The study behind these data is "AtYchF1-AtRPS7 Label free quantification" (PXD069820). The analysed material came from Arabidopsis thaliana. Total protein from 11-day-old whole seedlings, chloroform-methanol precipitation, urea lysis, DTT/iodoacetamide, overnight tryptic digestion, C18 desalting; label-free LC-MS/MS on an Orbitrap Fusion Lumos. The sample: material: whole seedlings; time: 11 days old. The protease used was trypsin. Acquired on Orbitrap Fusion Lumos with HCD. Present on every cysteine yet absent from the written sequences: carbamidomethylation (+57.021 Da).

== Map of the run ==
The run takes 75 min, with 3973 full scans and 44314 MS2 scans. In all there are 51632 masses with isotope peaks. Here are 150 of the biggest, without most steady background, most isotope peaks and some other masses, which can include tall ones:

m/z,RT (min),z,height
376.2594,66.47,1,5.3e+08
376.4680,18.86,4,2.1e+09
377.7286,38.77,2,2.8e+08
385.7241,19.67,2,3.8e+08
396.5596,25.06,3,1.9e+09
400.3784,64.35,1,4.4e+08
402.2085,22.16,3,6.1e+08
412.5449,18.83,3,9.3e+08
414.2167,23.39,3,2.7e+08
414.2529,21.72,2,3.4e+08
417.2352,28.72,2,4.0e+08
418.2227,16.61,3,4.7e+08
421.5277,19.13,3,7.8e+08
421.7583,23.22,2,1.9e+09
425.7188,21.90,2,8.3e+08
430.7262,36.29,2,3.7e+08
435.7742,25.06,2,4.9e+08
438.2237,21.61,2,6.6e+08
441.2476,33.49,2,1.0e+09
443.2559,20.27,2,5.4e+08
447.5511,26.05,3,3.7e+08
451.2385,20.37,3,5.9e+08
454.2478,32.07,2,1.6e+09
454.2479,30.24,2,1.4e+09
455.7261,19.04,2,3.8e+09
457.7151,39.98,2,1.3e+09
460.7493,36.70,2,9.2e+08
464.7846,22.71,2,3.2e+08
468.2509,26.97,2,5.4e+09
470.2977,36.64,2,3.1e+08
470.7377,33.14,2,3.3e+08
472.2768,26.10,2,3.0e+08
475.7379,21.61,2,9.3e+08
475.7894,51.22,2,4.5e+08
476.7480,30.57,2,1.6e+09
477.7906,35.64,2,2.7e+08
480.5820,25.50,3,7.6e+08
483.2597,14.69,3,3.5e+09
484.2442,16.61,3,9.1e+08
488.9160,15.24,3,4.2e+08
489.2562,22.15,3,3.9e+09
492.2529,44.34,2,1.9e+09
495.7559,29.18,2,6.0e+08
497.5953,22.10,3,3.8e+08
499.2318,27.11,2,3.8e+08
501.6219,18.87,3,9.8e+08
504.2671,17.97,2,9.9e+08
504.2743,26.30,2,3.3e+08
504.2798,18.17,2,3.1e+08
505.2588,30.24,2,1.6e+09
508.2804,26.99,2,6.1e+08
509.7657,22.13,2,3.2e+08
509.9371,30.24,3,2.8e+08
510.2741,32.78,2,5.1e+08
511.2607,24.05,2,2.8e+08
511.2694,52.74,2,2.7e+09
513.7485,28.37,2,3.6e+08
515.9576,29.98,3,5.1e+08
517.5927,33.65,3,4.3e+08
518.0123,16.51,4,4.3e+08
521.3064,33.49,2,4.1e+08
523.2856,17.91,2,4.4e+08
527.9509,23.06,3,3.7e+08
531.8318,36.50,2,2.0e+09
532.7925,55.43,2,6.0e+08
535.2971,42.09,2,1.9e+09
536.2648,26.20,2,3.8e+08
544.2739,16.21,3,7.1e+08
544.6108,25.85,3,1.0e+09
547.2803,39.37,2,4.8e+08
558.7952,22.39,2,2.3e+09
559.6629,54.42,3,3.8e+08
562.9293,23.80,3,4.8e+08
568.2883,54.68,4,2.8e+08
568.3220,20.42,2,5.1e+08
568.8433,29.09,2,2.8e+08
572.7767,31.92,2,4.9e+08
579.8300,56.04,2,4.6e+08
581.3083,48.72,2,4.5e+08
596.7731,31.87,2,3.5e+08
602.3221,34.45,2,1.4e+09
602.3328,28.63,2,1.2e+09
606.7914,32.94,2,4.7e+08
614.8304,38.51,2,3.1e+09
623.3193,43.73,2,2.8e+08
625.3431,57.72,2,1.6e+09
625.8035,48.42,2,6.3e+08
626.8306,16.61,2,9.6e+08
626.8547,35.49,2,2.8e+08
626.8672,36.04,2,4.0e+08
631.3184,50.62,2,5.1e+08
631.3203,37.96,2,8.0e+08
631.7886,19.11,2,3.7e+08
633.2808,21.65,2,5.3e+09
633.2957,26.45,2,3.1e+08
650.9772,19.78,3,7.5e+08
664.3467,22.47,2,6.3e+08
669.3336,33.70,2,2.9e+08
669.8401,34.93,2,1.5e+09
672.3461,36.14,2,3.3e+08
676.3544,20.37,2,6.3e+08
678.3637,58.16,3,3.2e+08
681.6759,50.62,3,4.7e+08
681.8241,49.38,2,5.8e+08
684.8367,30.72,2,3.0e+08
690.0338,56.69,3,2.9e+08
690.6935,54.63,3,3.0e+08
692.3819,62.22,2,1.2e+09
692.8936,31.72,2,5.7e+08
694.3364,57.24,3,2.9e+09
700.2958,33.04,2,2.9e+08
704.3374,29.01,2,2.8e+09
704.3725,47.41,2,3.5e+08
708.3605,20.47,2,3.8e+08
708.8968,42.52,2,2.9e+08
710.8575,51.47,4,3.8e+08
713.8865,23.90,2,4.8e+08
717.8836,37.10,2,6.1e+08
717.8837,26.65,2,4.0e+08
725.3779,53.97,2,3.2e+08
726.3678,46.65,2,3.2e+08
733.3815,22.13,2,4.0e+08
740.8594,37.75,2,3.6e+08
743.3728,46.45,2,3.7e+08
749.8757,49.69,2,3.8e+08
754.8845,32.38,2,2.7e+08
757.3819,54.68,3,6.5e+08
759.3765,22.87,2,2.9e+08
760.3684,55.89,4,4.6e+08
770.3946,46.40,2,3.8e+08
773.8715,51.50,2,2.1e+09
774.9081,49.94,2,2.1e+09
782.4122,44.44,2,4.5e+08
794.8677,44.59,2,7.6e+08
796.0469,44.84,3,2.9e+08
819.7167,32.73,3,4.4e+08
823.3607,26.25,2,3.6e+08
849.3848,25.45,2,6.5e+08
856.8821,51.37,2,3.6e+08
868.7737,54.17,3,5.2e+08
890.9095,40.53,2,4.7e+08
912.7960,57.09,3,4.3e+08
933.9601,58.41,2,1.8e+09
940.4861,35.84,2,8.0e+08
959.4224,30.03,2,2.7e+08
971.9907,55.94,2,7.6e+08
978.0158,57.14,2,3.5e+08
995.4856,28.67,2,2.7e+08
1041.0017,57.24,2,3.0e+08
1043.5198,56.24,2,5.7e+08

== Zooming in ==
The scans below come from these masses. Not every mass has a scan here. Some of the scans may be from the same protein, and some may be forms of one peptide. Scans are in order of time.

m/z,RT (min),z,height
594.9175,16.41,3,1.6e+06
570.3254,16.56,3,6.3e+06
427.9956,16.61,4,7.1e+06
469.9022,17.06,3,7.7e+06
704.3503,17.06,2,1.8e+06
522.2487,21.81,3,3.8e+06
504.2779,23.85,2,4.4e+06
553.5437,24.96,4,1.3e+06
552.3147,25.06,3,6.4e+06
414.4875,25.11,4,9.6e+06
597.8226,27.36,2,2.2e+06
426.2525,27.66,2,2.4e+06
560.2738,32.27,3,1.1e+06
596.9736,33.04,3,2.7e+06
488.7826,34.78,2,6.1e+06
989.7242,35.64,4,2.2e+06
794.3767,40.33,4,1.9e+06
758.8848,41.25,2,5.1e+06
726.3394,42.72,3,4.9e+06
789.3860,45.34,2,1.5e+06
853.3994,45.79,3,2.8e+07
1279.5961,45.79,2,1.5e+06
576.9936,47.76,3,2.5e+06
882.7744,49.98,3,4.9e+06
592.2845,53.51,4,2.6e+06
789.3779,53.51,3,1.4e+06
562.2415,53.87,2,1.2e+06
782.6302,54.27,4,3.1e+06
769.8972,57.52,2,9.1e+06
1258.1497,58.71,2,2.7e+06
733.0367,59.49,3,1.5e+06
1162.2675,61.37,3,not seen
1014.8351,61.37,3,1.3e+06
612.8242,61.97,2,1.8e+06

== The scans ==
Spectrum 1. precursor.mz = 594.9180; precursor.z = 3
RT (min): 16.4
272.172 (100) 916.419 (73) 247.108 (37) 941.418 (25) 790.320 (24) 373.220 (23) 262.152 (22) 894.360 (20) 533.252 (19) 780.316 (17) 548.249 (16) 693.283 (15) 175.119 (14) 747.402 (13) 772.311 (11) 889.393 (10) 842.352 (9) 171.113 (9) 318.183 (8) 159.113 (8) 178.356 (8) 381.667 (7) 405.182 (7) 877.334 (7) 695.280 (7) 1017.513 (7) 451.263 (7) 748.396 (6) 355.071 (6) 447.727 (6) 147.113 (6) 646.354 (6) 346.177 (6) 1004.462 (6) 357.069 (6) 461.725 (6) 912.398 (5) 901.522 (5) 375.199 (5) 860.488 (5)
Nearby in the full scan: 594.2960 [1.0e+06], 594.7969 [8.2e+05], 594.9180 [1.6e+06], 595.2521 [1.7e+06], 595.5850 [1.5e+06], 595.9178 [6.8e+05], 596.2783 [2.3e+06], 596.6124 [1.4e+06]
Leading candidate: MAEHSSFVNSCCPTR, probability 0.99
Labelled peaks:
| m/z | ion |
|---|---|
| 175.119 | y(1)+ |
| 373.220 | y(3)+ |
| 533.252 | y(4)+ |
| 693.283 | y(5)+ |
| 772.311 | b(7)-H2O+ |
| 780.316 | y(6)+ |
| 790.320 | b(7)+ |
| 877.334 | y(7)-NH3+ |
| 889.393 | b(8)+ |
| 894.360 | y(7)+ |

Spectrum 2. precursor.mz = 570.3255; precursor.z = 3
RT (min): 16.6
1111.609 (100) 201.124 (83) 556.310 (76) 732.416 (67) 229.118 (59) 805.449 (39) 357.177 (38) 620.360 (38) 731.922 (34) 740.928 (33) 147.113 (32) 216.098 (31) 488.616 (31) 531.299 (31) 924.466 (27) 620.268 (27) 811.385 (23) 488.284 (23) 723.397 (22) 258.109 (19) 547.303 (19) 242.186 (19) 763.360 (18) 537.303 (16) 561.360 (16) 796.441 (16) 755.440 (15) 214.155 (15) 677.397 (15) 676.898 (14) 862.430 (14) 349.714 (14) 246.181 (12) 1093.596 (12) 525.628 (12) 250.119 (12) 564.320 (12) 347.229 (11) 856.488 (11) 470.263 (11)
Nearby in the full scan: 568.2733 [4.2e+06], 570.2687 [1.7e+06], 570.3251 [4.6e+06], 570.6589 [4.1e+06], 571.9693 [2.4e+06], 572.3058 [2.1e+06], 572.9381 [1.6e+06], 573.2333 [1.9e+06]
Leading candidate: VEQLKPGTTGHTLTVK, probability 0.99
Labelled peaks:
| m/z | ion |
|---|---|
| 147.113 | y(1)+ |
| 201.124 | a(2)+ |
| 229.118 | b(2)+ |
| 242.186 | internal-LK |
| 246.181 | y(2)+ |
| 258.109 | internal-EQ |
| 347.229 | y(3)+ |
| 349.714 | y(6)++ |
| 357.177 | b(3)+ |
| 470.263 | b(4)+ |
| 537.303 | y(15)+++ |
| 547.303 | y(11)-H2O++ |
| 556.310 | y(11)++ |
| 561.360 | y(5)+ |
| 564.320 | parent-H2O+++ |
| 620.360 | y(12)++ |
| 676.898 | y(13)++ |
| 677.397 | b(6)-H2O+ |
| 723.397 | b(14)-H2O++ |
| 731.922 | y(14)-H2O++ |
| 732.416 | y(14)-NH3++ |
| 740.928 | y(14)++ |
| 755.440 | y(7)+ |
| 796.441 | y(15)-H2O++ |
| 805.449 | y(15)++ |
| 856.488 | y(8)+ |
| 1093.596 | y(11)-H2O+ |
| 1111.609 | y(11)+ |

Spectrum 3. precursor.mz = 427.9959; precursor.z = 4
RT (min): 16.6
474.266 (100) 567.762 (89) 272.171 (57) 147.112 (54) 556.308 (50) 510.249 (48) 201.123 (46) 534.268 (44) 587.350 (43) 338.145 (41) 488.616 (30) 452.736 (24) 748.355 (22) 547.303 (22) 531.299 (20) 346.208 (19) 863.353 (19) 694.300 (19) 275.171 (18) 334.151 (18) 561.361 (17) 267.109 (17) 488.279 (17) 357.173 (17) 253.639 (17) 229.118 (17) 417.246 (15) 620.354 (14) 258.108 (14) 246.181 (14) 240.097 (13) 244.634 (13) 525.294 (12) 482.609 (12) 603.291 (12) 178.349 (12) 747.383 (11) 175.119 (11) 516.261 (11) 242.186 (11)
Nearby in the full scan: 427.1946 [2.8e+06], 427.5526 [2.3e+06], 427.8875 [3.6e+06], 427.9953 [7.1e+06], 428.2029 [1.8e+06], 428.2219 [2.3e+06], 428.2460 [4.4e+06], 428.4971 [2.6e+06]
Same neutral mass as scan 2, in a different charge state and at about the same time. Shared peaks include scan 2's b(2)+, b(3)+, y(1)+, y(2)+, y(5)+, y(11)++ and y(12)++.
Leading candidate: VEQLKPGTTGHTLTVK, probability 0.90
Labelled peaks:
| m/z | ion |
|---|---|
| 147.112 | y(1)+ |
| 201.123 | a(2)+ |
| 229.118 | b(2)+ |
| 246.181 | y(2)+ |
| 357.173 | b(3)+ |
| 547.303 | y(11)-H2O++ |
| 556.308 | y(11)++ |
| 561.361 | y(5)+ |
| 620.354 | y(12)++ |
Likely co-fragmented peptide: EHAPVCLGAAGAK, charge 3, m/z 427.55; its peaks: b(2)+ 267.109, y(3)+ 275.171, b(3)+ 338.145, y(4)+ 346.208, y(5)+ 417.246, y(6)+ 474.266, b(5)+ 534.268, y(7)+ 587.350, b(6)+ 694.300, y(8)+ 747.383

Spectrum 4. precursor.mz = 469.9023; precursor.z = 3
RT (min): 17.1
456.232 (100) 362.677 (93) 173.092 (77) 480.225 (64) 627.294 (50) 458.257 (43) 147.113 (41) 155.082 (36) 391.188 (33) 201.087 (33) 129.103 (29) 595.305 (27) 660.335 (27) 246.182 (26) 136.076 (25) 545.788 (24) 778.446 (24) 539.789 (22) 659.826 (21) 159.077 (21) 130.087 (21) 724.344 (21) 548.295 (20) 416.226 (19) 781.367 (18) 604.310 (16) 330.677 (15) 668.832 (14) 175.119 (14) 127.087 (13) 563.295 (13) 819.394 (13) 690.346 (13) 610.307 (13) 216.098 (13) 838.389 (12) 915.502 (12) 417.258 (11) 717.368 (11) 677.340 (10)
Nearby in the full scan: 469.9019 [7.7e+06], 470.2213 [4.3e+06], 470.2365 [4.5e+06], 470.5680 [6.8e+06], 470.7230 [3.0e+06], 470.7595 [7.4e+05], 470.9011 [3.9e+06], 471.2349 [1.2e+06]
Leading candidate: AEEYHQQYLVK, probability 0.99
Labelled peaks:
| m/z | ion |
|---|---|
| 129.103 | y(1)-H2O+ |
| 130.087 | y(1)-NH3+ |
| 136.076 | immonium Y |
| 147.113 | y(1)+ |
| 173.092 | a(2)+ |
| 201.087 | b(2)+ |
| 246.182 | y(2)+ |
| 458.257 | y(7)++ |
| 539.789 | y(8)++ |
| 595.305 | y(9)-H2O++ |
| 604.310 | y(9)++ |
| 659.826 | y(10)-H2O++ |
| 668.832 | y(10)++ |
| 778.446 | y(6)+ |
| 915.502 | y(7)+ |
Likely co-fragmented peptide: TGGPFGTM[Oxidation]R, charge 2, m/z 470.22; its peaks: b(2)+ 159.077, y(1)+ 175.119, b(3)+ 216.098, y(4)+ 480.225, y(5)+ 627.294, y(6)+ 724.344, y(7)+ 781.367, y(8)+ 838.389

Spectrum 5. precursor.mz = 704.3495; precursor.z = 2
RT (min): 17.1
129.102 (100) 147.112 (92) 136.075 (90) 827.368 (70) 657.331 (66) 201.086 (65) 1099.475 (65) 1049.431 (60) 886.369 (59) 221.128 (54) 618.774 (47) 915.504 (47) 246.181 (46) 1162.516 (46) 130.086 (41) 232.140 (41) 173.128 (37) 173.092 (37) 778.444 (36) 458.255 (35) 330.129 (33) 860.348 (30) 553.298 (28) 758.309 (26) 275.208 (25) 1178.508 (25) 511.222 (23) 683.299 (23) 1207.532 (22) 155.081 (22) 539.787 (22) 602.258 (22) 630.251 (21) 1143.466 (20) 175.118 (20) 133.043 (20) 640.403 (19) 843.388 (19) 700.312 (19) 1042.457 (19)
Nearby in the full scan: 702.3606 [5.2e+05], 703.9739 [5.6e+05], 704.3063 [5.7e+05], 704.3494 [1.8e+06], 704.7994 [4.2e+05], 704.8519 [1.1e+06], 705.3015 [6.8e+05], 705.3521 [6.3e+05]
The same neutral mass as scan 4, in a different charge state and at about the same time. The peaks in common include scan 4's b(2)+, y(1)+, y(2)+, y(6)+, y(7)+, y(7)++ and y(8)++.
Leading candidate: AEEYHQQYLVK, probability 0.99
Labelled peaks:
| m/z | ion |
|---|---|
| 129.102 | y(1)-H2O+ |
| 130.086 | y(1)-NH3+ |
| 136.075 | immonium Y |
| 147.112 | y(1)+ |
| 173.092 | a(2)+ |
| 201.086 | b(2)+ |
| 246.181 | y(2)+ |
| 330.129 | b(3)+ |
| 458.255 | y(7)++ |
| 539.787 | y(8)++ |
| 602.258 | a(5)+ |
| 630.251 | b(5)+ |
| 758.309 | b(6)+ |
| 778.444 | y(6)+ |
| 886.369 | b(7)+ |
| 915.504 | y(7)+ |
| 1049.431 | b(8)+ |
| 1162.516 | b(9)+ |

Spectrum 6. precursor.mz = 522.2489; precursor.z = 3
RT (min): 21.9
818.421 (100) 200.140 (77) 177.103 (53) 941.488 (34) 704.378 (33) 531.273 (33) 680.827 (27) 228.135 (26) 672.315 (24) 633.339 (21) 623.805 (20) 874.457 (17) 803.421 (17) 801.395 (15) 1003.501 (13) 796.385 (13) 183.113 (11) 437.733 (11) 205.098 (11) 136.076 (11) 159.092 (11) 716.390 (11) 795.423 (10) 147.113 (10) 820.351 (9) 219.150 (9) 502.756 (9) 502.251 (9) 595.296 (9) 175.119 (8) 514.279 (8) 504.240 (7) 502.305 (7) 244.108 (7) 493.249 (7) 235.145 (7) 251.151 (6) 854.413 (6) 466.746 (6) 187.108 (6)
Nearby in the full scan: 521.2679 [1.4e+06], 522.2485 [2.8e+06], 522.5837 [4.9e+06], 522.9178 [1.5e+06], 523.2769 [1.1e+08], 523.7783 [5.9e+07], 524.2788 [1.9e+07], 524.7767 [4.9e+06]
Leading candidate: GFNGWEASGKPVCR, probability 0.99
Labelled peaks:
| m/z | ion |
|---|---|
| 159.092 | immonium W |
| 175.119 | y(1)+ |
| 177.103 | a(2)+ |
| 205.098 | b(2)+ |
| 437.733 | y(8)++ |
| 493.249 | y(9)-H2O++ |
| 502.251 | y(9)++ |
| 502.756 | y(9)++ iso1 |
| 531.273 | y(4)+ |
| 595.296 | y(10)++ |
| 623.805 | y(11)++ |
| 672.315 | y(12)-NH3++ |
| 680.827 | y(12)++ |
| 716.390 | y(6)+ |
| 803.421 | y(7)+ |
| 874.457 | y(8)+ |
| 1003.501 | y(9)+ |

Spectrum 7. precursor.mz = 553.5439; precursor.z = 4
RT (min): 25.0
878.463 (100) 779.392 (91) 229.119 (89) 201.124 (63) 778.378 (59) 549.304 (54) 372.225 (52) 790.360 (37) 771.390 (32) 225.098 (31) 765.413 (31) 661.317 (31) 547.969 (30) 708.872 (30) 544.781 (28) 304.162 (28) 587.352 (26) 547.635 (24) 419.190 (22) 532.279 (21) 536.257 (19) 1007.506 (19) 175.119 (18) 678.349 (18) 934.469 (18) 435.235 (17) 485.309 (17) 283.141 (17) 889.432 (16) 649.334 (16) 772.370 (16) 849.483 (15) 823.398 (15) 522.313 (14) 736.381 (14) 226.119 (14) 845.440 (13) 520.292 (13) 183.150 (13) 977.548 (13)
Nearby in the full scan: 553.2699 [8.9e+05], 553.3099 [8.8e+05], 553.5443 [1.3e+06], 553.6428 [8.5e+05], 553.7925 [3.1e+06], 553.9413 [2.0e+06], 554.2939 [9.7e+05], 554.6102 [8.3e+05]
Leading candidate: no peptide assigned

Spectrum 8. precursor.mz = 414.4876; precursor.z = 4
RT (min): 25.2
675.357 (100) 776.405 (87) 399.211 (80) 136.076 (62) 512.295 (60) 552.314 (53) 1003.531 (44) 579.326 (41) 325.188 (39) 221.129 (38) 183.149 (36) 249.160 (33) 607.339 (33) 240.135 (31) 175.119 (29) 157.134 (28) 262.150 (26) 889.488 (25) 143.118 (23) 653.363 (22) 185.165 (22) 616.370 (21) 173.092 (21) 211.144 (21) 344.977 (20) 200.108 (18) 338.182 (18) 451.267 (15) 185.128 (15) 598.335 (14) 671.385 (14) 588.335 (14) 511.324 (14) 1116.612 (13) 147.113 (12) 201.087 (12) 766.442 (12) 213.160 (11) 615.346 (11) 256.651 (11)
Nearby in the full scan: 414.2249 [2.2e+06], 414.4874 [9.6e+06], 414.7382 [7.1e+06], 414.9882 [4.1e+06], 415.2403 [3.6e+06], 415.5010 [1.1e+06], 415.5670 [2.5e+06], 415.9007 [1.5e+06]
Leading candidate: IAEKPLNLTYIHSR, probability 0.99
Labelled peaks:
| m/z | ion |
|---|---|
| 136.076 | immonium Y |
| 157.134 | a(2)+ |
| 173.092 | internal-AE-CO |
| 175.119 | y(1)+ |
| 183.149 | internal-PL-CO |
| 185.128 | b(2)+ |
| 200.108 | y(3)++ |
| 201.087 | internal-AE |
| 211.144 | internal-PL |
| 256.651 | y(4)++ |
| 262.150 | y(2)+ |
| 325.188 | internal-PLN |
| 338.182 | y(5)++ |
| 399.211 | y(3)+ |
| 512.295 | y(4)+ |
| 552.314 | parent+++ |
| 598.335 | y(10)-H2O++ |
| 607.339 | y(10)++ |
| 671.385 | y(11)++ |
| 675.357 | y(5)+ |
| 766.442 | b(7)+ |
| 776.405 | y(6)+ |
| 889.488 | y(7)+ |
| 1003.531 | y(8)+ |
| 1116.612 | y(9)+ |

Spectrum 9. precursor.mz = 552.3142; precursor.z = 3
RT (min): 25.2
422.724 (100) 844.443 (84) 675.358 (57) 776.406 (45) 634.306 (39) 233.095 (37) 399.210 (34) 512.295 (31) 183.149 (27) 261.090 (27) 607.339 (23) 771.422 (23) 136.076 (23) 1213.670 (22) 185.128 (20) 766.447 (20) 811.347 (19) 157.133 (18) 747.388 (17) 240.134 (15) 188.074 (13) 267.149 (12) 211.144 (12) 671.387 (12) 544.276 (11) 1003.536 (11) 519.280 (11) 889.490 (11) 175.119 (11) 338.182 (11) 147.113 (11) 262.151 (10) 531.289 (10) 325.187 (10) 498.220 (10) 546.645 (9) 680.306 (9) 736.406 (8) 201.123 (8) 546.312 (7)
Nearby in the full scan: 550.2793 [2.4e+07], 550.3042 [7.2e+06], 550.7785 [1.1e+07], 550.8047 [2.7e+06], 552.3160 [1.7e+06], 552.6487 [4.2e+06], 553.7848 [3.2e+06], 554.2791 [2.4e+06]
Same neutral mass as scan 8, at another charge and at about the same time. The peaks in common include that scan's y(4)+, y(5)+, y(5)++, y(6)+, y(7)+, y(8)+, y(10)++ and y(11)++.
Leading candidate: IAEKPLNLTYIHSR, probability 0.99
Labelled peaks:
| m/z | ion |
|---|---|
| 136.076 | immonium Y |
| 157.133 | a(2)+ |
| 175.119 | y(1)+ |
| 183.149 | internal-PL-CO |
| 185.128 | b(2)+ |
| 211.144 | internal-PL |
| 262.151 | y(2)+ |
| 325.187 | internal-PLN |
| 338.182 | y(5)++ |
| 399.210 | y(3)+ |
| 512.295 | y(4)+ |
| 546.312 | parent-H2O+++ |
| 546.645 | parent-H2O+++ iso1 |
| 607.339 | y(10)++ |
| 671.387 | y(11)++ |
| 675.358 | y(5)+ |
| 766.447 | b(7)+ |
| 771.422 | y(13)++ |
| 776.406 | y(6)+ |
| 889.490 | y(7)+ |
| 1003.536 | y(8)+ |
| 1213.670 | y(10)+ |

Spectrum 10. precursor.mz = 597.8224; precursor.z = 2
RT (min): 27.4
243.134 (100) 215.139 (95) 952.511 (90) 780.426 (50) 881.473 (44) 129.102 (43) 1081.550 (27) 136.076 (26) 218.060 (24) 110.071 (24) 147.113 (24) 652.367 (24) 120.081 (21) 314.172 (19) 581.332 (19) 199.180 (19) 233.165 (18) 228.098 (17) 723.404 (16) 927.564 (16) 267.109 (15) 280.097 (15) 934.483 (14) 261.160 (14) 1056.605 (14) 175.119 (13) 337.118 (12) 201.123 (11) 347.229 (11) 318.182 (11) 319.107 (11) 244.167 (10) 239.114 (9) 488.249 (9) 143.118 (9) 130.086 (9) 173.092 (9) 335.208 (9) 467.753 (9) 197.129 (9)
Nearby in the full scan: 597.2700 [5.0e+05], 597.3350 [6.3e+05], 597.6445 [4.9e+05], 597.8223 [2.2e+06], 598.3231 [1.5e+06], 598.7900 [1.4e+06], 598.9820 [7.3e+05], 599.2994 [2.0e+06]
Leading candidate: IEATGAASFTVK, probability 0.99
Labelled peaks:
| m/z | ion |
|---|---|
| 120.081 | immonium F |
| 129.102 | y(1)-H2O+ |
| 130.086 | y(1)-NH3+ |
| 147.113 | y(1)+ |
| 173.092 | internal-AT |
| 201.123 | internal-TV |
| 215.139 | a(2)+ |
| 243.134 | b(2)+ |
| 314.172 | b(3)+ |
| 347.229 | y(3)+ |
| 467.753 | y(10)-H2O++ |
| 581.332 | y(5)+ |
| 652.367 | y(6)+ |
| 723.404 | y(7)+ |
| 780.426 | y(8)+ |
| 881.473 | y(9)+ |
| 952.511 | y(10)+ |
| 1081.550 | y(11)+ |

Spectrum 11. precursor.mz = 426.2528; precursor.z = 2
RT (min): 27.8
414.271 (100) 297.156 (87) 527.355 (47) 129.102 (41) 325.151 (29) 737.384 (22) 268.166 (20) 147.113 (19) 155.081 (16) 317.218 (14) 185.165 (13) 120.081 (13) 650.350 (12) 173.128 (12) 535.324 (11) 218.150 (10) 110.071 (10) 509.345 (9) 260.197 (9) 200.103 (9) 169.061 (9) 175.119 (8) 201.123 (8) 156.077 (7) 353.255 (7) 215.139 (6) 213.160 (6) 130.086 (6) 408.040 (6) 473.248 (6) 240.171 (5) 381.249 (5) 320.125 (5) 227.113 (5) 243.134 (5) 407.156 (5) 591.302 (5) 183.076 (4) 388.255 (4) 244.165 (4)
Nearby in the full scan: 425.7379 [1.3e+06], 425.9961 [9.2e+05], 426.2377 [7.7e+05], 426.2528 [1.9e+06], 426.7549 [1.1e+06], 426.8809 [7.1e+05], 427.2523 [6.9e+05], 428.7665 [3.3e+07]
Leading candidate: not identified

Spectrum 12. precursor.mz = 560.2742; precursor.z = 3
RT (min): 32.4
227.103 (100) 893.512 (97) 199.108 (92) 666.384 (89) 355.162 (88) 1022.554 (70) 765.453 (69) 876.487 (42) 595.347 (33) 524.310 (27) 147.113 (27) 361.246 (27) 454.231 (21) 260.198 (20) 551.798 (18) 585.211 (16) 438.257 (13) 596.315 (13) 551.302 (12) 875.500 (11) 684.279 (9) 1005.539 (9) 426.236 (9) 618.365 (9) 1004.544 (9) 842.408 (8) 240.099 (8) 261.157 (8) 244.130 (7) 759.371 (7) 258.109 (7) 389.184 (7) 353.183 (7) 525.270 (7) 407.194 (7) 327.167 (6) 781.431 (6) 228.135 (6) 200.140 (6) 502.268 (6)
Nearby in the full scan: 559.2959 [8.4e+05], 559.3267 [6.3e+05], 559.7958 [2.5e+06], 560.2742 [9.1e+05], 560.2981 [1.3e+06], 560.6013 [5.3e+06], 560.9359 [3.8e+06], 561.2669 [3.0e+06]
Leading candidate: HMEGAGVNTYMLINK selected as M+1, probability 0.55
Labelled peaks:
| m/z | ion |
|---|---|
| 147.113 | y(1)+ |
| 244.130 | y(2)-NH3+ |
| 261.157 | y(2)+ |
| 618.365 | y(5)+ |
| 781.431 | y(6)+ |

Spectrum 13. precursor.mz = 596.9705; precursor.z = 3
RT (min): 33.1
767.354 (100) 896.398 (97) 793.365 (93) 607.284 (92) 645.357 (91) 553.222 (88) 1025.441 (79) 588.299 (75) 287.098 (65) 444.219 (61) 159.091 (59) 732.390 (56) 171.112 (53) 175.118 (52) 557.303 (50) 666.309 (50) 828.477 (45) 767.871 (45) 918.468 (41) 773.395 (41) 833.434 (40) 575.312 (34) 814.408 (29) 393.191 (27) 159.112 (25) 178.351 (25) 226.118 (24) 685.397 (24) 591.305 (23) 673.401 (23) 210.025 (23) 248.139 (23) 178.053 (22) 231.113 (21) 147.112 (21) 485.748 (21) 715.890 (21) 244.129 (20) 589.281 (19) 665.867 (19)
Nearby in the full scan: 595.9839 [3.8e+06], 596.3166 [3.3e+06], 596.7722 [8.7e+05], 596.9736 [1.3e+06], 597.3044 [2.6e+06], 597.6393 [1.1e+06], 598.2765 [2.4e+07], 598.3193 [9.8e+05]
Leading candidate: DKDTLVFHCALSQVR, probability 0.90
Labelled peaks:
| m/z | ion |
|---|---|
| 175.118 | y(1)+ |
| 226.118 | b(2)-H2O+ |
| 244.129 | b(2)+ |
| 485.748 | y(8)++ |
| 591.305 | parent-NH3+++ |
| 673.401 | y(6)+ |
| 715.890 | y(12)++ |
| 773.395 | y(13)++ |
| 833.434 | y(7)+ |

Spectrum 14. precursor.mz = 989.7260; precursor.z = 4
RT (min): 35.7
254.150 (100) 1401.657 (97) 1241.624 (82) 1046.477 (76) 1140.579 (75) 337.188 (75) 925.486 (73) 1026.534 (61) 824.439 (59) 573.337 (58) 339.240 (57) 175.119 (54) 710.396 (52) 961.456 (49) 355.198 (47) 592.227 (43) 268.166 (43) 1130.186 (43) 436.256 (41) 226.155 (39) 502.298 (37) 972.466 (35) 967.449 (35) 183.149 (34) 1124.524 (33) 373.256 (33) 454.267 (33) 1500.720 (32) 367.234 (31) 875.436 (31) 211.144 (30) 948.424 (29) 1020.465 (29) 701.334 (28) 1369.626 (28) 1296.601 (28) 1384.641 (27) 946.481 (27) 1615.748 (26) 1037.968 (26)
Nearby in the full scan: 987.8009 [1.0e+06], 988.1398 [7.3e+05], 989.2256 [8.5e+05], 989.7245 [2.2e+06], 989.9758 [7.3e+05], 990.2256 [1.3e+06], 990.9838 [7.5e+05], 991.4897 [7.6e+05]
Leading candidate: IPGVTVTEVGYTHGISHNPSYEDVCTNTTNHAEVVR selected as M+2, probability 0.85
Labelled peaks:
| m/z | ion |
|---|---|
| 175.119 | y(1)+ |
| 183.149 | a(2)+ |
| 211.144 | b(2)+ |
| 254.150 | internal-PGV |
| 268.166 | b(3)+ |
| 339.240 | a(4)+ |
| 355.198 | internal-PGVT |
| 367.234 | b(4)+ |
| 373.256 | y(3)+ |
| 454.267 | internal-PGVTV |
| 502.298 | y(4)+ |
| 573.337 | y(5)+ |
| 592.227 | internal-PSYED |
| 701.334 | y(12)++ |
| 710.396 | y(6)+ |
| 824.439 | y(7)+ |
| 925.486 | y(8)+ |
| 1026.534 | y(9)+ |
| 1037.968 | y(18)-NH3++ |
| 1046.477 | y(18)++ |
| 1140.579 | y(10)+ |
| 1241.624 | y(11)+ |
| 1384.641 | y(12)-NH3+ |
| 1401.657 | y(12)+ |
| 1500.720 | y(13)+ |
| 1615.748 | y(14)+ |

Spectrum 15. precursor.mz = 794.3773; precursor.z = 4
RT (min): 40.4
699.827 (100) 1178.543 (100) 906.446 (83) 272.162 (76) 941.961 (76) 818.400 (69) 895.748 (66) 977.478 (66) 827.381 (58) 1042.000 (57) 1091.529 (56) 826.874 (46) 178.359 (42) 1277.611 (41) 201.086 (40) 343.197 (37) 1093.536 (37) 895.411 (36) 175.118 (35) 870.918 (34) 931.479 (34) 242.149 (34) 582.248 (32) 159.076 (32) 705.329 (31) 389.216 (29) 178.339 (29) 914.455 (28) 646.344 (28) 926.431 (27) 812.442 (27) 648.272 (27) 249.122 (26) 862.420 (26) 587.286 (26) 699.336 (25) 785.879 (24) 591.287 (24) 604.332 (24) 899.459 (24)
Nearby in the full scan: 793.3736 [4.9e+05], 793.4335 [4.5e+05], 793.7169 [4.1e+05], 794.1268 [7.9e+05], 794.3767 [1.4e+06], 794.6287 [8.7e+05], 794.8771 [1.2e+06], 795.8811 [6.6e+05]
Leading candidate: TGLAFPHTSHCLASGDMLVSCLGDKEGNAK selected as M+1, probability 0.90
Labelled peaks:
| m/z | ion |
|---|---|
| 159.076 | b(2)+ |
| 242.149 | internal-GLA |
| 272.162 | b(3)+ |
| 343.197 | b(4)+ |
| 389.216 | y(4)+ |
| 646.344 | y(6)+ |
| 818.400 | y(8)+ |
| 826.874 | b(16)++ |
| 827.381 | b(16)++ iso1 |
| 895.411 | y(25)+++ |
| 895.748 | y(25)+++ iso1 |
| 914.455 | y(9)-NH3+ |
| 926.431 | y(18)++ |
| 931.479 | y(9)+ |
| 1042.000 | b(20)++ |
| 1091.529 | y(10)+ |
| 1178.543 | y(11)+ |
| 1277.611 | y(12)+ |

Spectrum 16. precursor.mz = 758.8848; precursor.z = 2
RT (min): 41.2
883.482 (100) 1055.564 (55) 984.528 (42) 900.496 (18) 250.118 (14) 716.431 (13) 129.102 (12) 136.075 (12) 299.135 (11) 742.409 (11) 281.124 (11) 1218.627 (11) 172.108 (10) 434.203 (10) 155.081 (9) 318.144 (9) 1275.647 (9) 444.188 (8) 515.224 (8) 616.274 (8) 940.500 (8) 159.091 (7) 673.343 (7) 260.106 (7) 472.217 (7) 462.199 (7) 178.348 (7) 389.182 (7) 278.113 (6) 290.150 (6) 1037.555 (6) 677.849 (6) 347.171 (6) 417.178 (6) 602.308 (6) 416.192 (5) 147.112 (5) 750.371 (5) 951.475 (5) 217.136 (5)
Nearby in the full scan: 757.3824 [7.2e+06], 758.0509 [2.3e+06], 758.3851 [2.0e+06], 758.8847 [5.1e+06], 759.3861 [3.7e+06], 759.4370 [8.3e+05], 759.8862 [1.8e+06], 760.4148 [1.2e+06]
Leading candidate: SGPGYATPLAAMAGPR, probability 0.90
Labelled peaks:
| m/z | ion |
|---|---|
| 136.075 | immonium Y |
| 155.081 | internal-GP |
| 260.106 | internal-MAG |
| 281.124 | b(4)-H2O+ |
| 299.135 | b(4)+ |
| 318.144 | internal-PGY |
| 389.182 | internal-PGYA |
| 434.203 | a(5)+ |
| 444.188 | b(5)-H2O+ |
| 462.199 | b(5)+ |
| 515.224 | b(6)-H2O+ |
| 602.308 | y(6)+ |
| 616.274 | b(7)-H2O+ |
| 673.343 | y(7)+ |
| 677.849 | y(14)-H2O++ |
| 750.371 | parent-NH3++ |
| 883.482 | y(9)+ |
| 984.528 | y(10)+ |
| 1037.555 | y(11)-H2O+ |
| 1055.564 | y(11)+ |
| 1218.627 | y(12)+ |
| 1275.647 | y(13)+ |

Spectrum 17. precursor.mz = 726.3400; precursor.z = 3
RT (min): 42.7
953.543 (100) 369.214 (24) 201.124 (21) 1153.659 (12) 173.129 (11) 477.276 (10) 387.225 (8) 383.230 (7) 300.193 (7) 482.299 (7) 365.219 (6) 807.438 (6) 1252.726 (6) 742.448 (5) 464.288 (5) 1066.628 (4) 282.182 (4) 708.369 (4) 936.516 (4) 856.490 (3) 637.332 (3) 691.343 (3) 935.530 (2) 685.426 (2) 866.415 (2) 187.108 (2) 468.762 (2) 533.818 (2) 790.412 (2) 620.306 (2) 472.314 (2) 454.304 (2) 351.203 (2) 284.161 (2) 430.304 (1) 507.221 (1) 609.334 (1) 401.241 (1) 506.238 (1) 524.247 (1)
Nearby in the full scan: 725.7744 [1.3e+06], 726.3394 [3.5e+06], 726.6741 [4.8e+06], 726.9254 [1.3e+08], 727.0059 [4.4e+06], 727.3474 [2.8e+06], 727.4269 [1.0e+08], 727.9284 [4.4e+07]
Leading candidate: YTYAHGGLATFEPCYDLAK, probability 0.60
Labelled peaks:
| m/z | ion |
|---|---|
| 201.124 | y(2)-NH3+ |
| 609.334 | y(5)+ |
| 866.415 | y(7)+ |
Likely co-fragmented peptide: TVVSIPNGPSALAVK, charge 2, m/z 726.93; its peaks: b(3)+ 300.193, b(4)+ 387.225, y(4)+ 430.304, y(7)+ 685.426, y(8)+ 742.448, y(9)+ 856.490, y(10)+ 953.543, y(11)+ 1066.628, y(12)+ 1153.659, y(13)+ 1252.726

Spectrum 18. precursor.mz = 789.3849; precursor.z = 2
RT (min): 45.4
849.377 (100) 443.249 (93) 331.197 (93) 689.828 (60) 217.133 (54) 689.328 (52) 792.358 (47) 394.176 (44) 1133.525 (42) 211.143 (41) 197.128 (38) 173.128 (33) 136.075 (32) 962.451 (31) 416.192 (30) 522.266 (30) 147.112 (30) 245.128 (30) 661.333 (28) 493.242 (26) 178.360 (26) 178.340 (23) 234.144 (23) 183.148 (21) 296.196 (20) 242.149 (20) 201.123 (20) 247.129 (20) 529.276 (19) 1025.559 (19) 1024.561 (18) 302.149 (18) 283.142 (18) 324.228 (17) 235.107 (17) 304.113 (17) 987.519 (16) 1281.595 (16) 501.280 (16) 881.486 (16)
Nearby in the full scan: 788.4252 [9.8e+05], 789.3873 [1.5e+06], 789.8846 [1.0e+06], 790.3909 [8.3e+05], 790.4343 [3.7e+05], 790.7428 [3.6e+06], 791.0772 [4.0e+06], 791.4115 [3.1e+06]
Leading candidate: SLPFGNLGPSDVCSK, probability 0.99
Labelled peaks:
| m/z | ion |
|---|---|
| 147.112 | y(1)+ |
| 173.128 | a(2)+ |
| 201.123 | b(2)+ |
| 234.144 | y(2)+ |
| 302.149 | internal-PFG |
| 394.176 | y(3)+ |
| 416.192 | internal-PFGN |
| 493.242 | y(4)+ |
| 529.276 | internal-PFGNL |
| 689.328 | y(13)++ |
| 689.828 | y(13)++ iso1 |
| 792.358 | y(7)+ |
| 849.377 | y(8)+ |
| 962.451 | y(9)+ |
| 1133.525 | y(11)+ |

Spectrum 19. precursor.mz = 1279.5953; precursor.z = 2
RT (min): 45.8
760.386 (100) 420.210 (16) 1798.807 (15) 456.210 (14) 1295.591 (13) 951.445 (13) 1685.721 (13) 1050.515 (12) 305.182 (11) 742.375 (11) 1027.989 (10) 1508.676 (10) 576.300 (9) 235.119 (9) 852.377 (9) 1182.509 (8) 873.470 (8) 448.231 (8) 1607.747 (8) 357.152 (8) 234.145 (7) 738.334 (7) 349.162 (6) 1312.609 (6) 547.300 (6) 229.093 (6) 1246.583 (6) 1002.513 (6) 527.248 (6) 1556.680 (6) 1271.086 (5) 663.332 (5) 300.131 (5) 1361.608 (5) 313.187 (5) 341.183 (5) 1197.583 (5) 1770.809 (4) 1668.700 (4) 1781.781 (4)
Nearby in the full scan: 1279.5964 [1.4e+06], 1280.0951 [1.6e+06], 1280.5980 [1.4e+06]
Leading candidate: NNAGFPHNVVFDEDEIPSGVDASK, probability 0.99
Labelled peaks:
| m/z | ion |
|---|---|
| 229.093 | b(2)+ |
| 234.145 | y(2)+ |
| 235.119 | internal-PH |
| 300.131 | b(3)+ |
| 305.182 | y(3)+ |
| 313.187 | internal-NVV |
| 341.183 | internal-PSGV |
| 349.162 | internal-PHN |
| 357.152 | b(4)+ |
| 420.210 | y(4)+ |
| 448.231 | internal-PHNV |
| 456.210 | internal-PSGVD |
| 527.248 | internal-PSGVDA |
| 547.300 | internal-PHNVV |
| 576.300 | y(6)+ |
| 663.332 | y(7)+ |
| 738.334 | b(7)+ |
| 742.375 | y(8)-H2O+ |
| 760.386 | y(8)+ |
| 852.377 | b(8)+ |
| 873.470 | y(9)+ |
| 951.445 | b(9)+ |
| 1002.513 | y(10)+ |
| 1027.989 | y(19)++ |
| 1050.515 | b(10)+ |
| 1197.583 | b(11)+ |
| 1246.583 | y(12)+ |
| 1271.086 | parent-NH3++ |
| 1295.591 | b(12)-NH3+ |
| 1312.609 | b(12)+ |
| 1361.608 | y(13)+ |
| 1508.676 | y(14)+ |
| 1556.680 | b(14)+ |
| 1607.747 | y(15)+ |
| 1668.700 | b(15)-NH3+ |
| 1685.721 | b(15)+ |
| 1770.809 | a(16)+ |
| 1781.781 | b(16)-NH3+ |
| 1798.807 | b(16)+ |

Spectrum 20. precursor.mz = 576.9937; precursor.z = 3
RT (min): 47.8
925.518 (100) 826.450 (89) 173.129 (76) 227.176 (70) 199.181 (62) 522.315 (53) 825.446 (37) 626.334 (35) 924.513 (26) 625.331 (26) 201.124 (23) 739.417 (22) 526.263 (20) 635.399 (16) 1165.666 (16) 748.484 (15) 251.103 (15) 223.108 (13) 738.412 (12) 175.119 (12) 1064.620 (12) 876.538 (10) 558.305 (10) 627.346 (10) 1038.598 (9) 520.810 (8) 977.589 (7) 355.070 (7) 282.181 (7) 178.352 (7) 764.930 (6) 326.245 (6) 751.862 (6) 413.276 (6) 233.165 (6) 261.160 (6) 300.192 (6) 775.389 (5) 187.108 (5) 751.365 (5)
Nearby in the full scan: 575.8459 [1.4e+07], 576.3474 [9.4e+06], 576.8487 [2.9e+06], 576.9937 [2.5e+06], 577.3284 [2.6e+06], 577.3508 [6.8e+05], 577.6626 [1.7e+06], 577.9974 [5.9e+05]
Leading candidate: SISYITSTQLLPLHR, probability 0.99
Labelled peaks:
| m/z | ion |
|---|---|
| 173.129 | a(2)+ |
| 175.119 | y(1)+ |
| 201.124 | b(2)+ |
| 522.315 | y(4)+ |
| 635.399 | y(5)+ |
| 748.484 | y(6)+ |
| 764.930 | y(13)++ |
| 876.538 | y(7)+ |
| 977.589 | y(8)+ |
| 1064.620 | y(9)+ |
| 1165.666 | y(10)+ |
Likely co-fragmented peptide: LLVSLVTSYR, charge 2, m/z 575.85; its peaks: b(2)+ 227.176, b(3)+ 326.245, b(4)+ 413.276, y(4)+ 526.263, y(5)+ 625.331, y(6)+ 738.412, y(7)+ 825.446, y(8)+ 924.513

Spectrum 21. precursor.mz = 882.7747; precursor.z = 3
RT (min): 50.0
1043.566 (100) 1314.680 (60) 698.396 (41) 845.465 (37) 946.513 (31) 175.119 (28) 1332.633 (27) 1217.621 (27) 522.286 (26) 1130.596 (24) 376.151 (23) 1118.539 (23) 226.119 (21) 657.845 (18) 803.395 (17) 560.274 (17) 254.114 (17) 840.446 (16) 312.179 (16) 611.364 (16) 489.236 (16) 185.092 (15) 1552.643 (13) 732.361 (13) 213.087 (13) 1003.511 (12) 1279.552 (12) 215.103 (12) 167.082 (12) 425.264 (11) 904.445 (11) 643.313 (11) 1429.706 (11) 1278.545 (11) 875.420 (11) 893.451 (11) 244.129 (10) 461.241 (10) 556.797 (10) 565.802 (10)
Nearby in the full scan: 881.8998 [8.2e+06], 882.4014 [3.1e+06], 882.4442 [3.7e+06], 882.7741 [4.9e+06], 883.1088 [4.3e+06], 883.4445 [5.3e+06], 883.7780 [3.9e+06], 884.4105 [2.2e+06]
Leading candidate: DKPDYLATVDVDPSSPTFSSVIHR, probability 0.99
Labelled peaks:
| m/z | ion |
|---|---|
| 167.082 | internal-PS-H2O |
| 175.119 | y(1)+ |
| 185.092 | internal-PS |
| 213.087 | internal-PD |
| 215.103 | internal-VD |
| 226.119 | b(2)-H2O+ |
| 244.129 | b(2)+ |
| 312.179 | y(2)+ |
| 376.151 | internal-PDY |
| 425.264 | y(3)+ |
| 489.236 | internal-PDYL |
| 522.286 | y(9)++ |
| 556.797 | y(10)-H2O++ |
| 560.274 | internal-PDYLA |
| 565.802 | y(10)++ |
| 611.364 | y(5)+ |
| 657.845 | y(12)++ |
| 698.396 | y(6)+ |
| 732.361 | b(6)+ |
| 803.395 | b(7)+ |
| 845.465 | y(7)+ |
| 904.445 | b(8)+ |
| 946.513 | y(8)+ |
| 1003.511 | b(9)+ |
| 1043.566 | y(9)+ |
| 1118.539 | b(10)+ |
| 1130.596 | y(10)+ |
| 1314.680 | y(12)+ |
| 1332.633 | b(12)+ |

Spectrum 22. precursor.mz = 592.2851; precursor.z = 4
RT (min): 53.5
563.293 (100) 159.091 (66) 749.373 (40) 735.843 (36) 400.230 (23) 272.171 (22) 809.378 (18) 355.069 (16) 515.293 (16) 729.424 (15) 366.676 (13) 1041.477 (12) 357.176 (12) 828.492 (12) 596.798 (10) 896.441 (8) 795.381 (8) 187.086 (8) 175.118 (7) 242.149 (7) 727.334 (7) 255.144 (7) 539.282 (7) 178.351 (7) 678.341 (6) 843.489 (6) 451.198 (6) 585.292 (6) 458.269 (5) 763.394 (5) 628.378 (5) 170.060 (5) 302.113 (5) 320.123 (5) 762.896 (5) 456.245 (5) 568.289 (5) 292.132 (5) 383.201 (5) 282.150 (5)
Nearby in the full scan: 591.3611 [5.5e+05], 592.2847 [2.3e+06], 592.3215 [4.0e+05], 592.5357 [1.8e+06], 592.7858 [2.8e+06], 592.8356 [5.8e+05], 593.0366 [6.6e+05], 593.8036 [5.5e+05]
Leading candidate: WDKPGHGPLFGYDFWYQPR, probability 0.99
Labelled peaks:
| m/z | ion |
|---|---|
| 159.091 | immonium W |
| 175.118 | y(1)+ |
| 255.144 | y(2)-NH3+ |
| 272.171 | y(2)+ |
| 282.150 | y(4)++ |
| 292.132 | internal-YQ |
| 302.113 | b(2)+ |
| 366.676 | y(5)-NH3++ |
| 383.201 | y(3)-NH3+ |
| 400.230 | y(3)+ |
| 563.293 | y(4)+ |
| 568.289 | b(10)++ |
| 596.798 | b(11)++ |
| 727.334 | b(13)-NH3++ |
| 735.843 | b(13)++ |
| 749.373 | y(5)+ |
| 809.378 | b(14)++ |
| 896.441 | y(6)+ |

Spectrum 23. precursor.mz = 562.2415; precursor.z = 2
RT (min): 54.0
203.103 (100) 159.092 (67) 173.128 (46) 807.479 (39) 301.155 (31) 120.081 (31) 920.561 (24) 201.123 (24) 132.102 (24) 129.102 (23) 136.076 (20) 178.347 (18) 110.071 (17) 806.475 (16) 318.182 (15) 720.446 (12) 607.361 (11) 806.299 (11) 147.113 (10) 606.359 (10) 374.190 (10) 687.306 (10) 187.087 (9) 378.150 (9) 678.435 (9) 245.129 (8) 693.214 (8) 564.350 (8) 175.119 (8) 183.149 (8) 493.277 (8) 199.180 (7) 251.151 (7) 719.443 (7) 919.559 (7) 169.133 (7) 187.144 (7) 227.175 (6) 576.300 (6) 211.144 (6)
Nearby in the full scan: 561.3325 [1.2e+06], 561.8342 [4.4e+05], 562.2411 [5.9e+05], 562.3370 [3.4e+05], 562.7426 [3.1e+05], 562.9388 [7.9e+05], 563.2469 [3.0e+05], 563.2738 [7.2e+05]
Leading candidate: GGDCTSDIWI, probability 0.70
Labelled peaks:
| m/z | ion |
|---|---|
| 132.102 | y(1)+ |
| 159.092 | immonium W |
| 318.182 | y(2)+ |
| 693.214 | b(7)+ |
| 806.299 | b(8)+ |

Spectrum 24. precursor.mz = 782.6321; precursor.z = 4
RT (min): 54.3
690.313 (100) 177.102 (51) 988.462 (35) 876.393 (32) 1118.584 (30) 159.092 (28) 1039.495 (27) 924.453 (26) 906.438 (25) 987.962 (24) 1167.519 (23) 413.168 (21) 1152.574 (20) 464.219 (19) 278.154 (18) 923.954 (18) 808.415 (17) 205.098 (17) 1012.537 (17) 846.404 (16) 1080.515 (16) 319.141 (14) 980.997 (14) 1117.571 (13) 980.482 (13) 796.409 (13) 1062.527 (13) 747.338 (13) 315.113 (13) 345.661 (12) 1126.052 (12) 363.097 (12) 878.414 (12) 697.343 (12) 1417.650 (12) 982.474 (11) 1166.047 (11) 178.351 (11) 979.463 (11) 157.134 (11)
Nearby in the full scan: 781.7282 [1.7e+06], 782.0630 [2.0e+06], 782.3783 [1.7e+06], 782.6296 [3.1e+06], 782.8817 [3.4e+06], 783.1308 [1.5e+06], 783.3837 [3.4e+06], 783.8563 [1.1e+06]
Leading candidate: GFNLQHVADGLYGSHLHIYQWPEGEMK selected as M+1, probability 0.99
Labelled peaks:
| m/z | ion |
|---|---|
| 159.092 | immonium W |
| 177.102 | a(2)+ |
| 205.098 | b(2)+ |
| 278.154 | y(2)+ |
| 319.141 | b(3)+ |
| 345.661 | y(6)++ |
| 413.168 | internal-PEGE |
| 464.219 | y(4)+ |
| 690.313 | y(6)+ |
| 697.343 | b(6)+ |
| 796.409 | b(7)+ |
| 876.393 | y(7)+ |
| 906.438 | y(15)++ |
| 923.954 | b(17)++ |
| 924.453 | b(17)++ iso1 |
| 982.474 | b(9)+ |
| 987.962 | y(16)++ |
| 988.462 | y(16)++ iso1 |
| 1039.495 | b(10)+ |
| 1126.052 | b(20)++ |
| 1152.574 | b(11)+ |
| 1166.047 | y(20)++ |
| 1167.519 | y(9)+ |
| 1417.650 | y(11)+ |

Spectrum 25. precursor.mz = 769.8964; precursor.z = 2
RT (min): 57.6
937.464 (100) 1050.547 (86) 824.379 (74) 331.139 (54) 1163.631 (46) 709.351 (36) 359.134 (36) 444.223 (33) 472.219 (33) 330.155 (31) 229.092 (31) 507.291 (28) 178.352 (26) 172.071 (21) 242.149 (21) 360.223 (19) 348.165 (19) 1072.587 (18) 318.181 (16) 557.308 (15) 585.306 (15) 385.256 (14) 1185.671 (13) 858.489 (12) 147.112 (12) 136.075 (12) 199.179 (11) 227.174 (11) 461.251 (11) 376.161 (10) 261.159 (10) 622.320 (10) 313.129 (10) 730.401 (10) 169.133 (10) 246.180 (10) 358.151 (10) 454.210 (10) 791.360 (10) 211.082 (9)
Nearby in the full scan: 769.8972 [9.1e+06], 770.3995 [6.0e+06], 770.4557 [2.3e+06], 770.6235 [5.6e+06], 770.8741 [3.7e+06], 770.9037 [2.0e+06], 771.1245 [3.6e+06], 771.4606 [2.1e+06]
Leading candidate: GNGFLLLDSDFNVK, probability 0.98
Labelled peaks:
| m/z | ion |
|---|---|
| 147.112 | y(1)+ |
| 172.071 | b(2)+ |
| 199.179 | internal-LL-CO |
| 211.082 | b(3)-H2O+ |
| 227.174 | internal-LL |
| 229.092 | b(3)+ |
| 246.180 | y(2)+ |
| 261.159 | internal-FL |
| 318.181 | internal-GFL |
| 348.165 | a(4)+ |
| 358.151 | b(4)-H2O+ |
| 359.134 | b(4)-NH3+ |
| 360.223 | y(3)+ |
| 376.161 | b(4)+ |
| 472.219 | b(5)-NH3+ |
| 507.291 | y(4)+ |
| 585.306 | b(6)-NH3+ |
| 622.320 | y(5)+ |
| 709.351 | y(6)+ |
| 824.379 | y(7)+ |
| 937.464 | y(8)+ |
| 1050.547 | y(9)+ |
| 1163.631 | y(10)+ |

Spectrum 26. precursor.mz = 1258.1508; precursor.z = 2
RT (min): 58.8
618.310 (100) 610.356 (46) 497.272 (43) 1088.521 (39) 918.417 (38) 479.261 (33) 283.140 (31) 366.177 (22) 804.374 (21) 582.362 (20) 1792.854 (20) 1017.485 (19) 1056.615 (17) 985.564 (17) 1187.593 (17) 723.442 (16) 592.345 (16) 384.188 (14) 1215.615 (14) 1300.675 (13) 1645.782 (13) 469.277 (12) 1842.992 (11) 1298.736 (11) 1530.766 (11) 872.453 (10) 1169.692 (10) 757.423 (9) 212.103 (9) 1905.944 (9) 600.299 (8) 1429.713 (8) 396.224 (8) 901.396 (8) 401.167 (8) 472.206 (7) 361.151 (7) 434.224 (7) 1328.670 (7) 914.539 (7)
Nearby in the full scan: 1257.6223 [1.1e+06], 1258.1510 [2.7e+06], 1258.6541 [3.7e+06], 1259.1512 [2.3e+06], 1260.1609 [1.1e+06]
Leading candidate: IPGGATLIFDTELVAVNGEPSSEAK, probability 0.99
Labelled peaks:
| m/z | ion |
|---|---|
| 212.103 | internal-PGG |
| 283.140 | internal-PGGA |
| 384.188 | internal-PGGAT |
| 396.224 | b(5)+ |
| 401.167 | internal-EPSS |
| 434.224 | y(4)+ |
| 469.277 | a(6)+ |
| 472.206 | internal-PSSEA |
| 479.261 | b(6)-H2O+ |
| 497.272 | b(6)+ |
| 582.362 | a(7)+ |
| 592.345 | b(7)-H2O+ |
| 600.299 | y(6)-H2O+ |
| 610.356 | b(7)+ |
| 618.310 | y(6)+ |
| 723.442 | b(8)+ |
| 804.374 | y(8)+ |
| 901.396 | y(9)-NH3+ |
| 918.417 | y(9)+ |
| 1017.485 | y(10)+ |
| 1088.521 | y(11)+ |
| 1187.593 | y(12)+ |
| 1300.675 | y(13)+ |
| 1429.713 | y(14)+ |
| 1530.766 | y(15)+ |
| 1645.782 | y(16)+ |
| 1792.854 | y(17)+ |
| 1905.944 | y(18)+ |

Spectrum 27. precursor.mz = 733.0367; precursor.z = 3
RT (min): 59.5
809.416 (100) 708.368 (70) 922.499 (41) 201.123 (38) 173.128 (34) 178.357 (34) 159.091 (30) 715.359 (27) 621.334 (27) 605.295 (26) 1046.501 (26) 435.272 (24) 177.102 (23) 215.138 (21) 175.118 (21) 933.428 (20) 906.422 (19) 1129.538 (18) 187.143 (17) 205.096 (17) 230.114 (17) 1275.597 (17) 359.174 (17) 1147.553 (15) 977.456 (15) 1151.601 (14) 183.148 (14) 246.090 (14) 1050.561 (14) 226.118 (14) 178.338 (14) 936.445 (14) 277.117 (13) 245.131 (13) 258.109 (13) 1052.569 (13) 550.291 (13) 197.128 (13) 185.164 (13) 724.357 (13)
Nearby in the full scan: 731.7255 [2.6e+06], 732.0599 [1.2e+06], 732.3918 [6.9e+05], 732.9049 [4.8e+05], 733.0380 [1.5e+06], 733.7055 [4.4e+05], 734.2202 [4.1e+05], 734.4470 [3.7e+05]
Leading candidate: GFFEVTHDITQLTSADFLR, probability 0.99
Labelled peaks:
| m/z | ion |
|---|---|
| 173.128 | internal-VT-CO |
| 175.118 | y(1)+ |
| 177.102 | a(2)+ |
| 187.143 | internal-IT-CO |
| 197.128 | internal-IT-H2O |
| 201.123 | internal-VT |
| 205.096 | b(2)+ |
| 215.138 | internal-IT |
| 230.114 | internal-TQ |
| 277.117 | internal-FE |
| 435.272 | y(3)+ |
| 550.291 | y(4)+ |
| 621.334 | y(5)+ |
| 708.368 | y(6)+ |
| 809.416 | y(7)+ |
| 922.499 | y(8)+ |
| 933.428 | b(8)+ |
| 1046.501 | b(9)+ |
| 1050.561 | y(9)+ |
| 1129.538 | b(10)-H2O+ |
| 1147.553 | b(10)+ |
| 1151.601 | y(10)+ |
| 1275.597 | b(11)+ |

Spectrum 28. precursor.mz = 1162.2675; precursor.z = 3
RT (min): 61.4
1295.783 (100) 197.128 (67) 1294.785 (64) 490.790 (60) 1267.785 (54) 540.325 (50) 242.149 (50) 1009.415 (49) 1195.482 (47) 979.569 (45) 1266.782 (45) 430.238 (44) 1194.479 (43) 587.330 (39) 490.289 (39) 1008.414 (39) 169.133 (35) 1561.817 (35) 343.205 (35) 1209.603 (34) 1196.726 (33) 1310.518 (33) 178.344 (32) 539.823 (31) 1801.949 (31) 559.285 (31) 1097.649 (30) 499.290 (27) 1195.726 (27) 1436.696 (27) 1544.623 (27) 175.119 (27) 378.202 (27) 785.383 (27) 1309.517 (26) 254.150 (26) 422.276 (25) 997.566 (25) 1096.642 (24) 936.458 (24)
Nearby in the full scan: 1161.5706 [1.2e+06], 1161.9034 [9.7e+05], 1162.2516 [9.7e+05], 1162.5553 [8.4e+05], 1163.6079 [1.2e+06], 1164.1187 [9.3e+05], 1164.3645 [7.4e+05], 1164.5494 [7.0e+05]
Leading candidate: IQLGTPPVKPCCSLLN[Deamidated]GLVDLEAAACLCTALK selected as M+1, probability 0.40; IQLGTPPVKPCCSLLNGLVDLEAAACLCTALK selected as M+2, probability 0.05
Either deamidation, or the instrument picked a heavier isotope.
Labelled peaks for the leading candidate:
| m/z | ion |
|---|---|
| 242.149 | b(2)+ |
| 587.330 | b(11)-H2O++ |
| 936.458 | y(8)+ |

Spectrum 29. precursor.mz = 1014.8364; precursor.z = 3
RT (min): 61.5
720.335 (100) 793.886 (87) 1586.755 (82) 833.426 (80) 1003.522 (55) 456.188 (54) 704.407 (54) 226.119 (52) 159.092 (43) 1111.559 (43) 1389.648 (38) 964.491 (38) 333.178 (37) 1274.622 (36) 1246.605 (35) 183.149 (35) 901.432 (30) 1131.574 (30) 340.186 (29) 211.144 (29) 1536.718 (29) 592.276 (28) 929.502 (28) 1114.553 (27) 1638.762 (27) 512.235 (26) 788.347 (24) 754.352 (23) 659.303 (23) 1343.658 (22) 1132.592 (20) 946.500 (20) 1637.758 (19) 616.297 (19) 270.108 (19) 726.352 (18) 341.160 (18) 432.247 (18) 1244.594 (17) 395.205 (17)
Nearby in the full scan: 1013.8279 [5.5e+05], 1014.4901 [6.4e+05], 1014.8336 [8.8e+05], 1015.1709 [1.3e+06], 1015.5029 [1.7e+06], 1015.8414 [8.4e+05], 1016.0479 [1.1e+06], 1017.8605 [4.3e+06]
Leading candidate: GDPIEFELGTGQVIPGWDQGLLGACVGEK, probability 0.99
Labelled peaks:
| m/z | ion |
|---|---|
| 159.092 | immonium W |
| 183.149 | internal-PI-CO |
| 211.144 | internal-PI |
| 270.108 | b(3)+ |
| 333.178 | y(3)+ |
| 340.186 | internal-PIE |
| 341.160 | internal-PGW |
| 432.247 | y(4)+ |
| 456.188 | internal-PGWD |
| 512.235 | b(5)+ |
| 592.276 | y(5)+ |
| 616.297 | internal-PIEFE |
| 659.303 | b(6)+ |
| 720.335 | y(7)+ |
| 788.347 | b(7)+ |
| 793.886 | y(15)++ |
| 833.426 | y(8)+ |
| 901.432 | b(8)+ |
| 946.500 | y(9)+ |
| 1003.522 | y(10)+ |
| 1114.553 | y(11)-NH3+ |
| 1131.574 | y(11)+ |
| 1244.594 | b(12)+ |
| 1246.605 | y(12)+ |
| 1343.658 | b(13)+ |
| 1586.755 | y(15)+ |

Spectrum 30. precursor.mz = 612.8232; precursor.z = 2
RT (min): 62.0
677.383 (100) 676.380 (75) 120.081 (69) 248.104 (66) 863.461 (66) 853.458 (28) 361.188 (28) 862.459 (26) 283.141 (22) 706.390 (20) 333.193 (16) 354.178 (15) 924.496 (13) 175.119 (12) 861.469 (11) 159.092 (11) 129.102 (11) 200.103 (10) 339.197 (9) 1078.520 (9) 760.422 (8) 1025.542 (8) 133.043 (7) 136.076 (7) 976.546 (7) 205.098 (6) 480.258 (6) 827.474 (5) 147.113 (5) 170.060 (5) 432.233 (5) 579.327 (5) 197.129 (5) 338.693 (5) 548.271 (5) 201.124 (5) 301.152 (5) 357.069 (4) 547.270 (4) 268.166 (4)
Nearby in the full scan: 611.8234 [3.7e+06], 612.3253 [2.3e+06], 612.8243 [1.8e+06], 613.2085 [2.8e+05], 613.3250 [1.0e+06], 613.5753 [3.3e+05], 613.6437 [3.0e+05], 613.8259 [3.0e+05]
Leading candidate: SVNAFDMKGKK, probability 0.65
Labelled peaks:
| m/z | ion |
|---|---|
| 120.081 | immonium F |
| 129.102 | y(1)-H2O+ |
| 147.113 | y(1)+ |
| 283.141 | b(3)-H2O+ |
| 301.152 | b(3)+ |
| 354.178 | b(4)-H2O+ |
| 706.390 | y(6)+ |
| 853.458 | y(7)+ |
| 924.496 | y(8)+ |
| 1078.520 | b(10)+ |

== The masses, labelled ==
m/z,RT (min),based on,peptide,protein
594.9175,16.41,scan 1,MAEHSSFVNSCCPTR,At2g43770 (O22826)
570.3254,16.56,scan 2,VEQLKPGTTGHTLTVK,At4g28440
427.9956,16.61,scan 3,VEQLKPGTTGHTLTVK,At4g28440
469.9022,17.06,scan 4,AEEYHQQYLVK,MRSA2
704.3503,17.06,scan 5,AEEYHQQYLVK,MRSA2
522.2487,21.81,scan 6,GFNGWEASGKPVCR,CDC25
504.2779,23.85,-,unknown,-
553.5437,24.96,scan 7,unknown,-
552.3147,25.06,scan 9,IAEKPLNLTYIHSR,OEP24B
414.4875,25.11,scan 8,IAEKPLNLTYIHSR,OEP24B
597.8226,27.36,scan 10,IEATGAASFTVK,At4g28440
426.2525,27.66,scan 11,unknown,-
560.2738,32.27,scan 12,HMEGAGVNTYMLINK selected as M+1 (uncertain),"CAT1, if the peptide is right"
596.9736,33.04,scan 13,DKDTLVFHCALSQVR,CDC25
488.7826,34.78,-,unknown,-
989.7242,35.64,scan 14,IPGVTVTEVGYTHGISHNPSYEDVCTNTTNHAEVVR selected as M+2,MRSA2
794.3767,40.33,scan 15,TGLAFPHTSHCLASGDMLVSCLGDKEGNAK selected as M+1,SBP2
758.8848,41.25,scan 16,SGPGYATPLAAMAGPR,SBP2
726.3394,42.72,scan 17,YTYAHGGLATFEPCYDLAK (uncertain),"OEP24B, if the peptide is right"
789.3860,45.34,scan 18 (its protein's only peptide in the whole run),SLPFGNLGPSDVCSK,BXL5 (rests on one peptide)
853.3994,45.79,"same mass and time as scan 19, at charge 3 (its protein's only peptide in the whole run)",NNAGFPHNVVFDEDEIPSGVDASK,PETE (rests on one peptide)
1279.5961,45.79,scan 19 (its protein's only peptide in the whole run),NNAGFPHNVVFDEDEIPSGVDASK,PETE (rests on one peptide)
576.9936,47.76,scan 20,SISYITSTQLLPLHR,CDC25
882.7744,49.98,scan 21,DKPDYLATVDVDPSSPTFSSVIHR,SBP2
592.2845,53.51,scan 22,WDKPGHGPLFGYDFWYQPR,SBP2
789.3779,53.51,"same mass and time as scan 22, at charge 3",WDKPGHGPLFGYDFWYQPR,SBP2
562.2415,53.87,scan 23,GGDCTSDIWI (uncertain),"SBP2 (or a close relative), if the peptide is right"
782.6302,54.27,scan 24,GFNLQHVADGLYGSHLHIYQWPEGEMK selected as M+1,SBP2
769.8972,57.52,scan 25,GNGFLLLDSDFNVK,SBP2
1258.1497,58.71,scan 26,IPGGATLIFDTELVAVNGEPSSEAK,FKBP15-1
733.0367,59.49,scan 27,GFFEVTHDITQLTSADFLR,CAT1
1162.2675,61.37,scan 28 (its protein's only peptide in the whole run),IQLGTPPVKPCCSLLN[Deamidated]GLVDLEAAACLCTALK selected as M+1 (only a guess),"At4g12520 (Q9S7U3), if the peptide is right (rests on one peptide)"
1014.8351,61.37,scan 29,GDPIEFELGTGQVIPGWDQGLLGACVGEK,FKBP15-1
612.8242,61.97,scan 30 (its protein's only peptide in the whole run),SVNAFDMKGKK (uncertain),"SBT4.12, if the peptide is right (rests on one peptide)"

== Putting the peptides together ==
- Scans 2, 3 and 10: 2 peptides of Uncharacterized protein At4g28440 (At4g28440, O49453). These scans cover residues 25-40 and 123-134 of its 153 residues.
- Scans 4, 5 and 14: 2 peptides of Peptide methionine sulfoxide reductase A2 (MRSA2, Q9LY15). These scans cover residues 71-106 and 186-196 of its 218 residues.
- Scans 6, 13 and 20: 3 peptides of Dual specificity phosphatase Cdc25 (CDC25, Q8GY31). These scans cover residues 20-34, 78-92 and 122-135 of its 146 residues.
- Scans 15, 16, 21, 22, 24 and 25: 6 peptides of Selenium-binding protein 2 (SBP2, Q93WN0). These scans cover residues 22-37, 53-76, 145-188, 191-209 and 227-253 of its 487 residues. Scan 23 may belong here too.
- Scans 26 and 29: 2 peptides of Peptidyl-prolyl cis-trans isomerase FKBP15-1 (FKBP15-1, Q38935). These scans cover residues 76-104 and 124-148 of its 153 residues.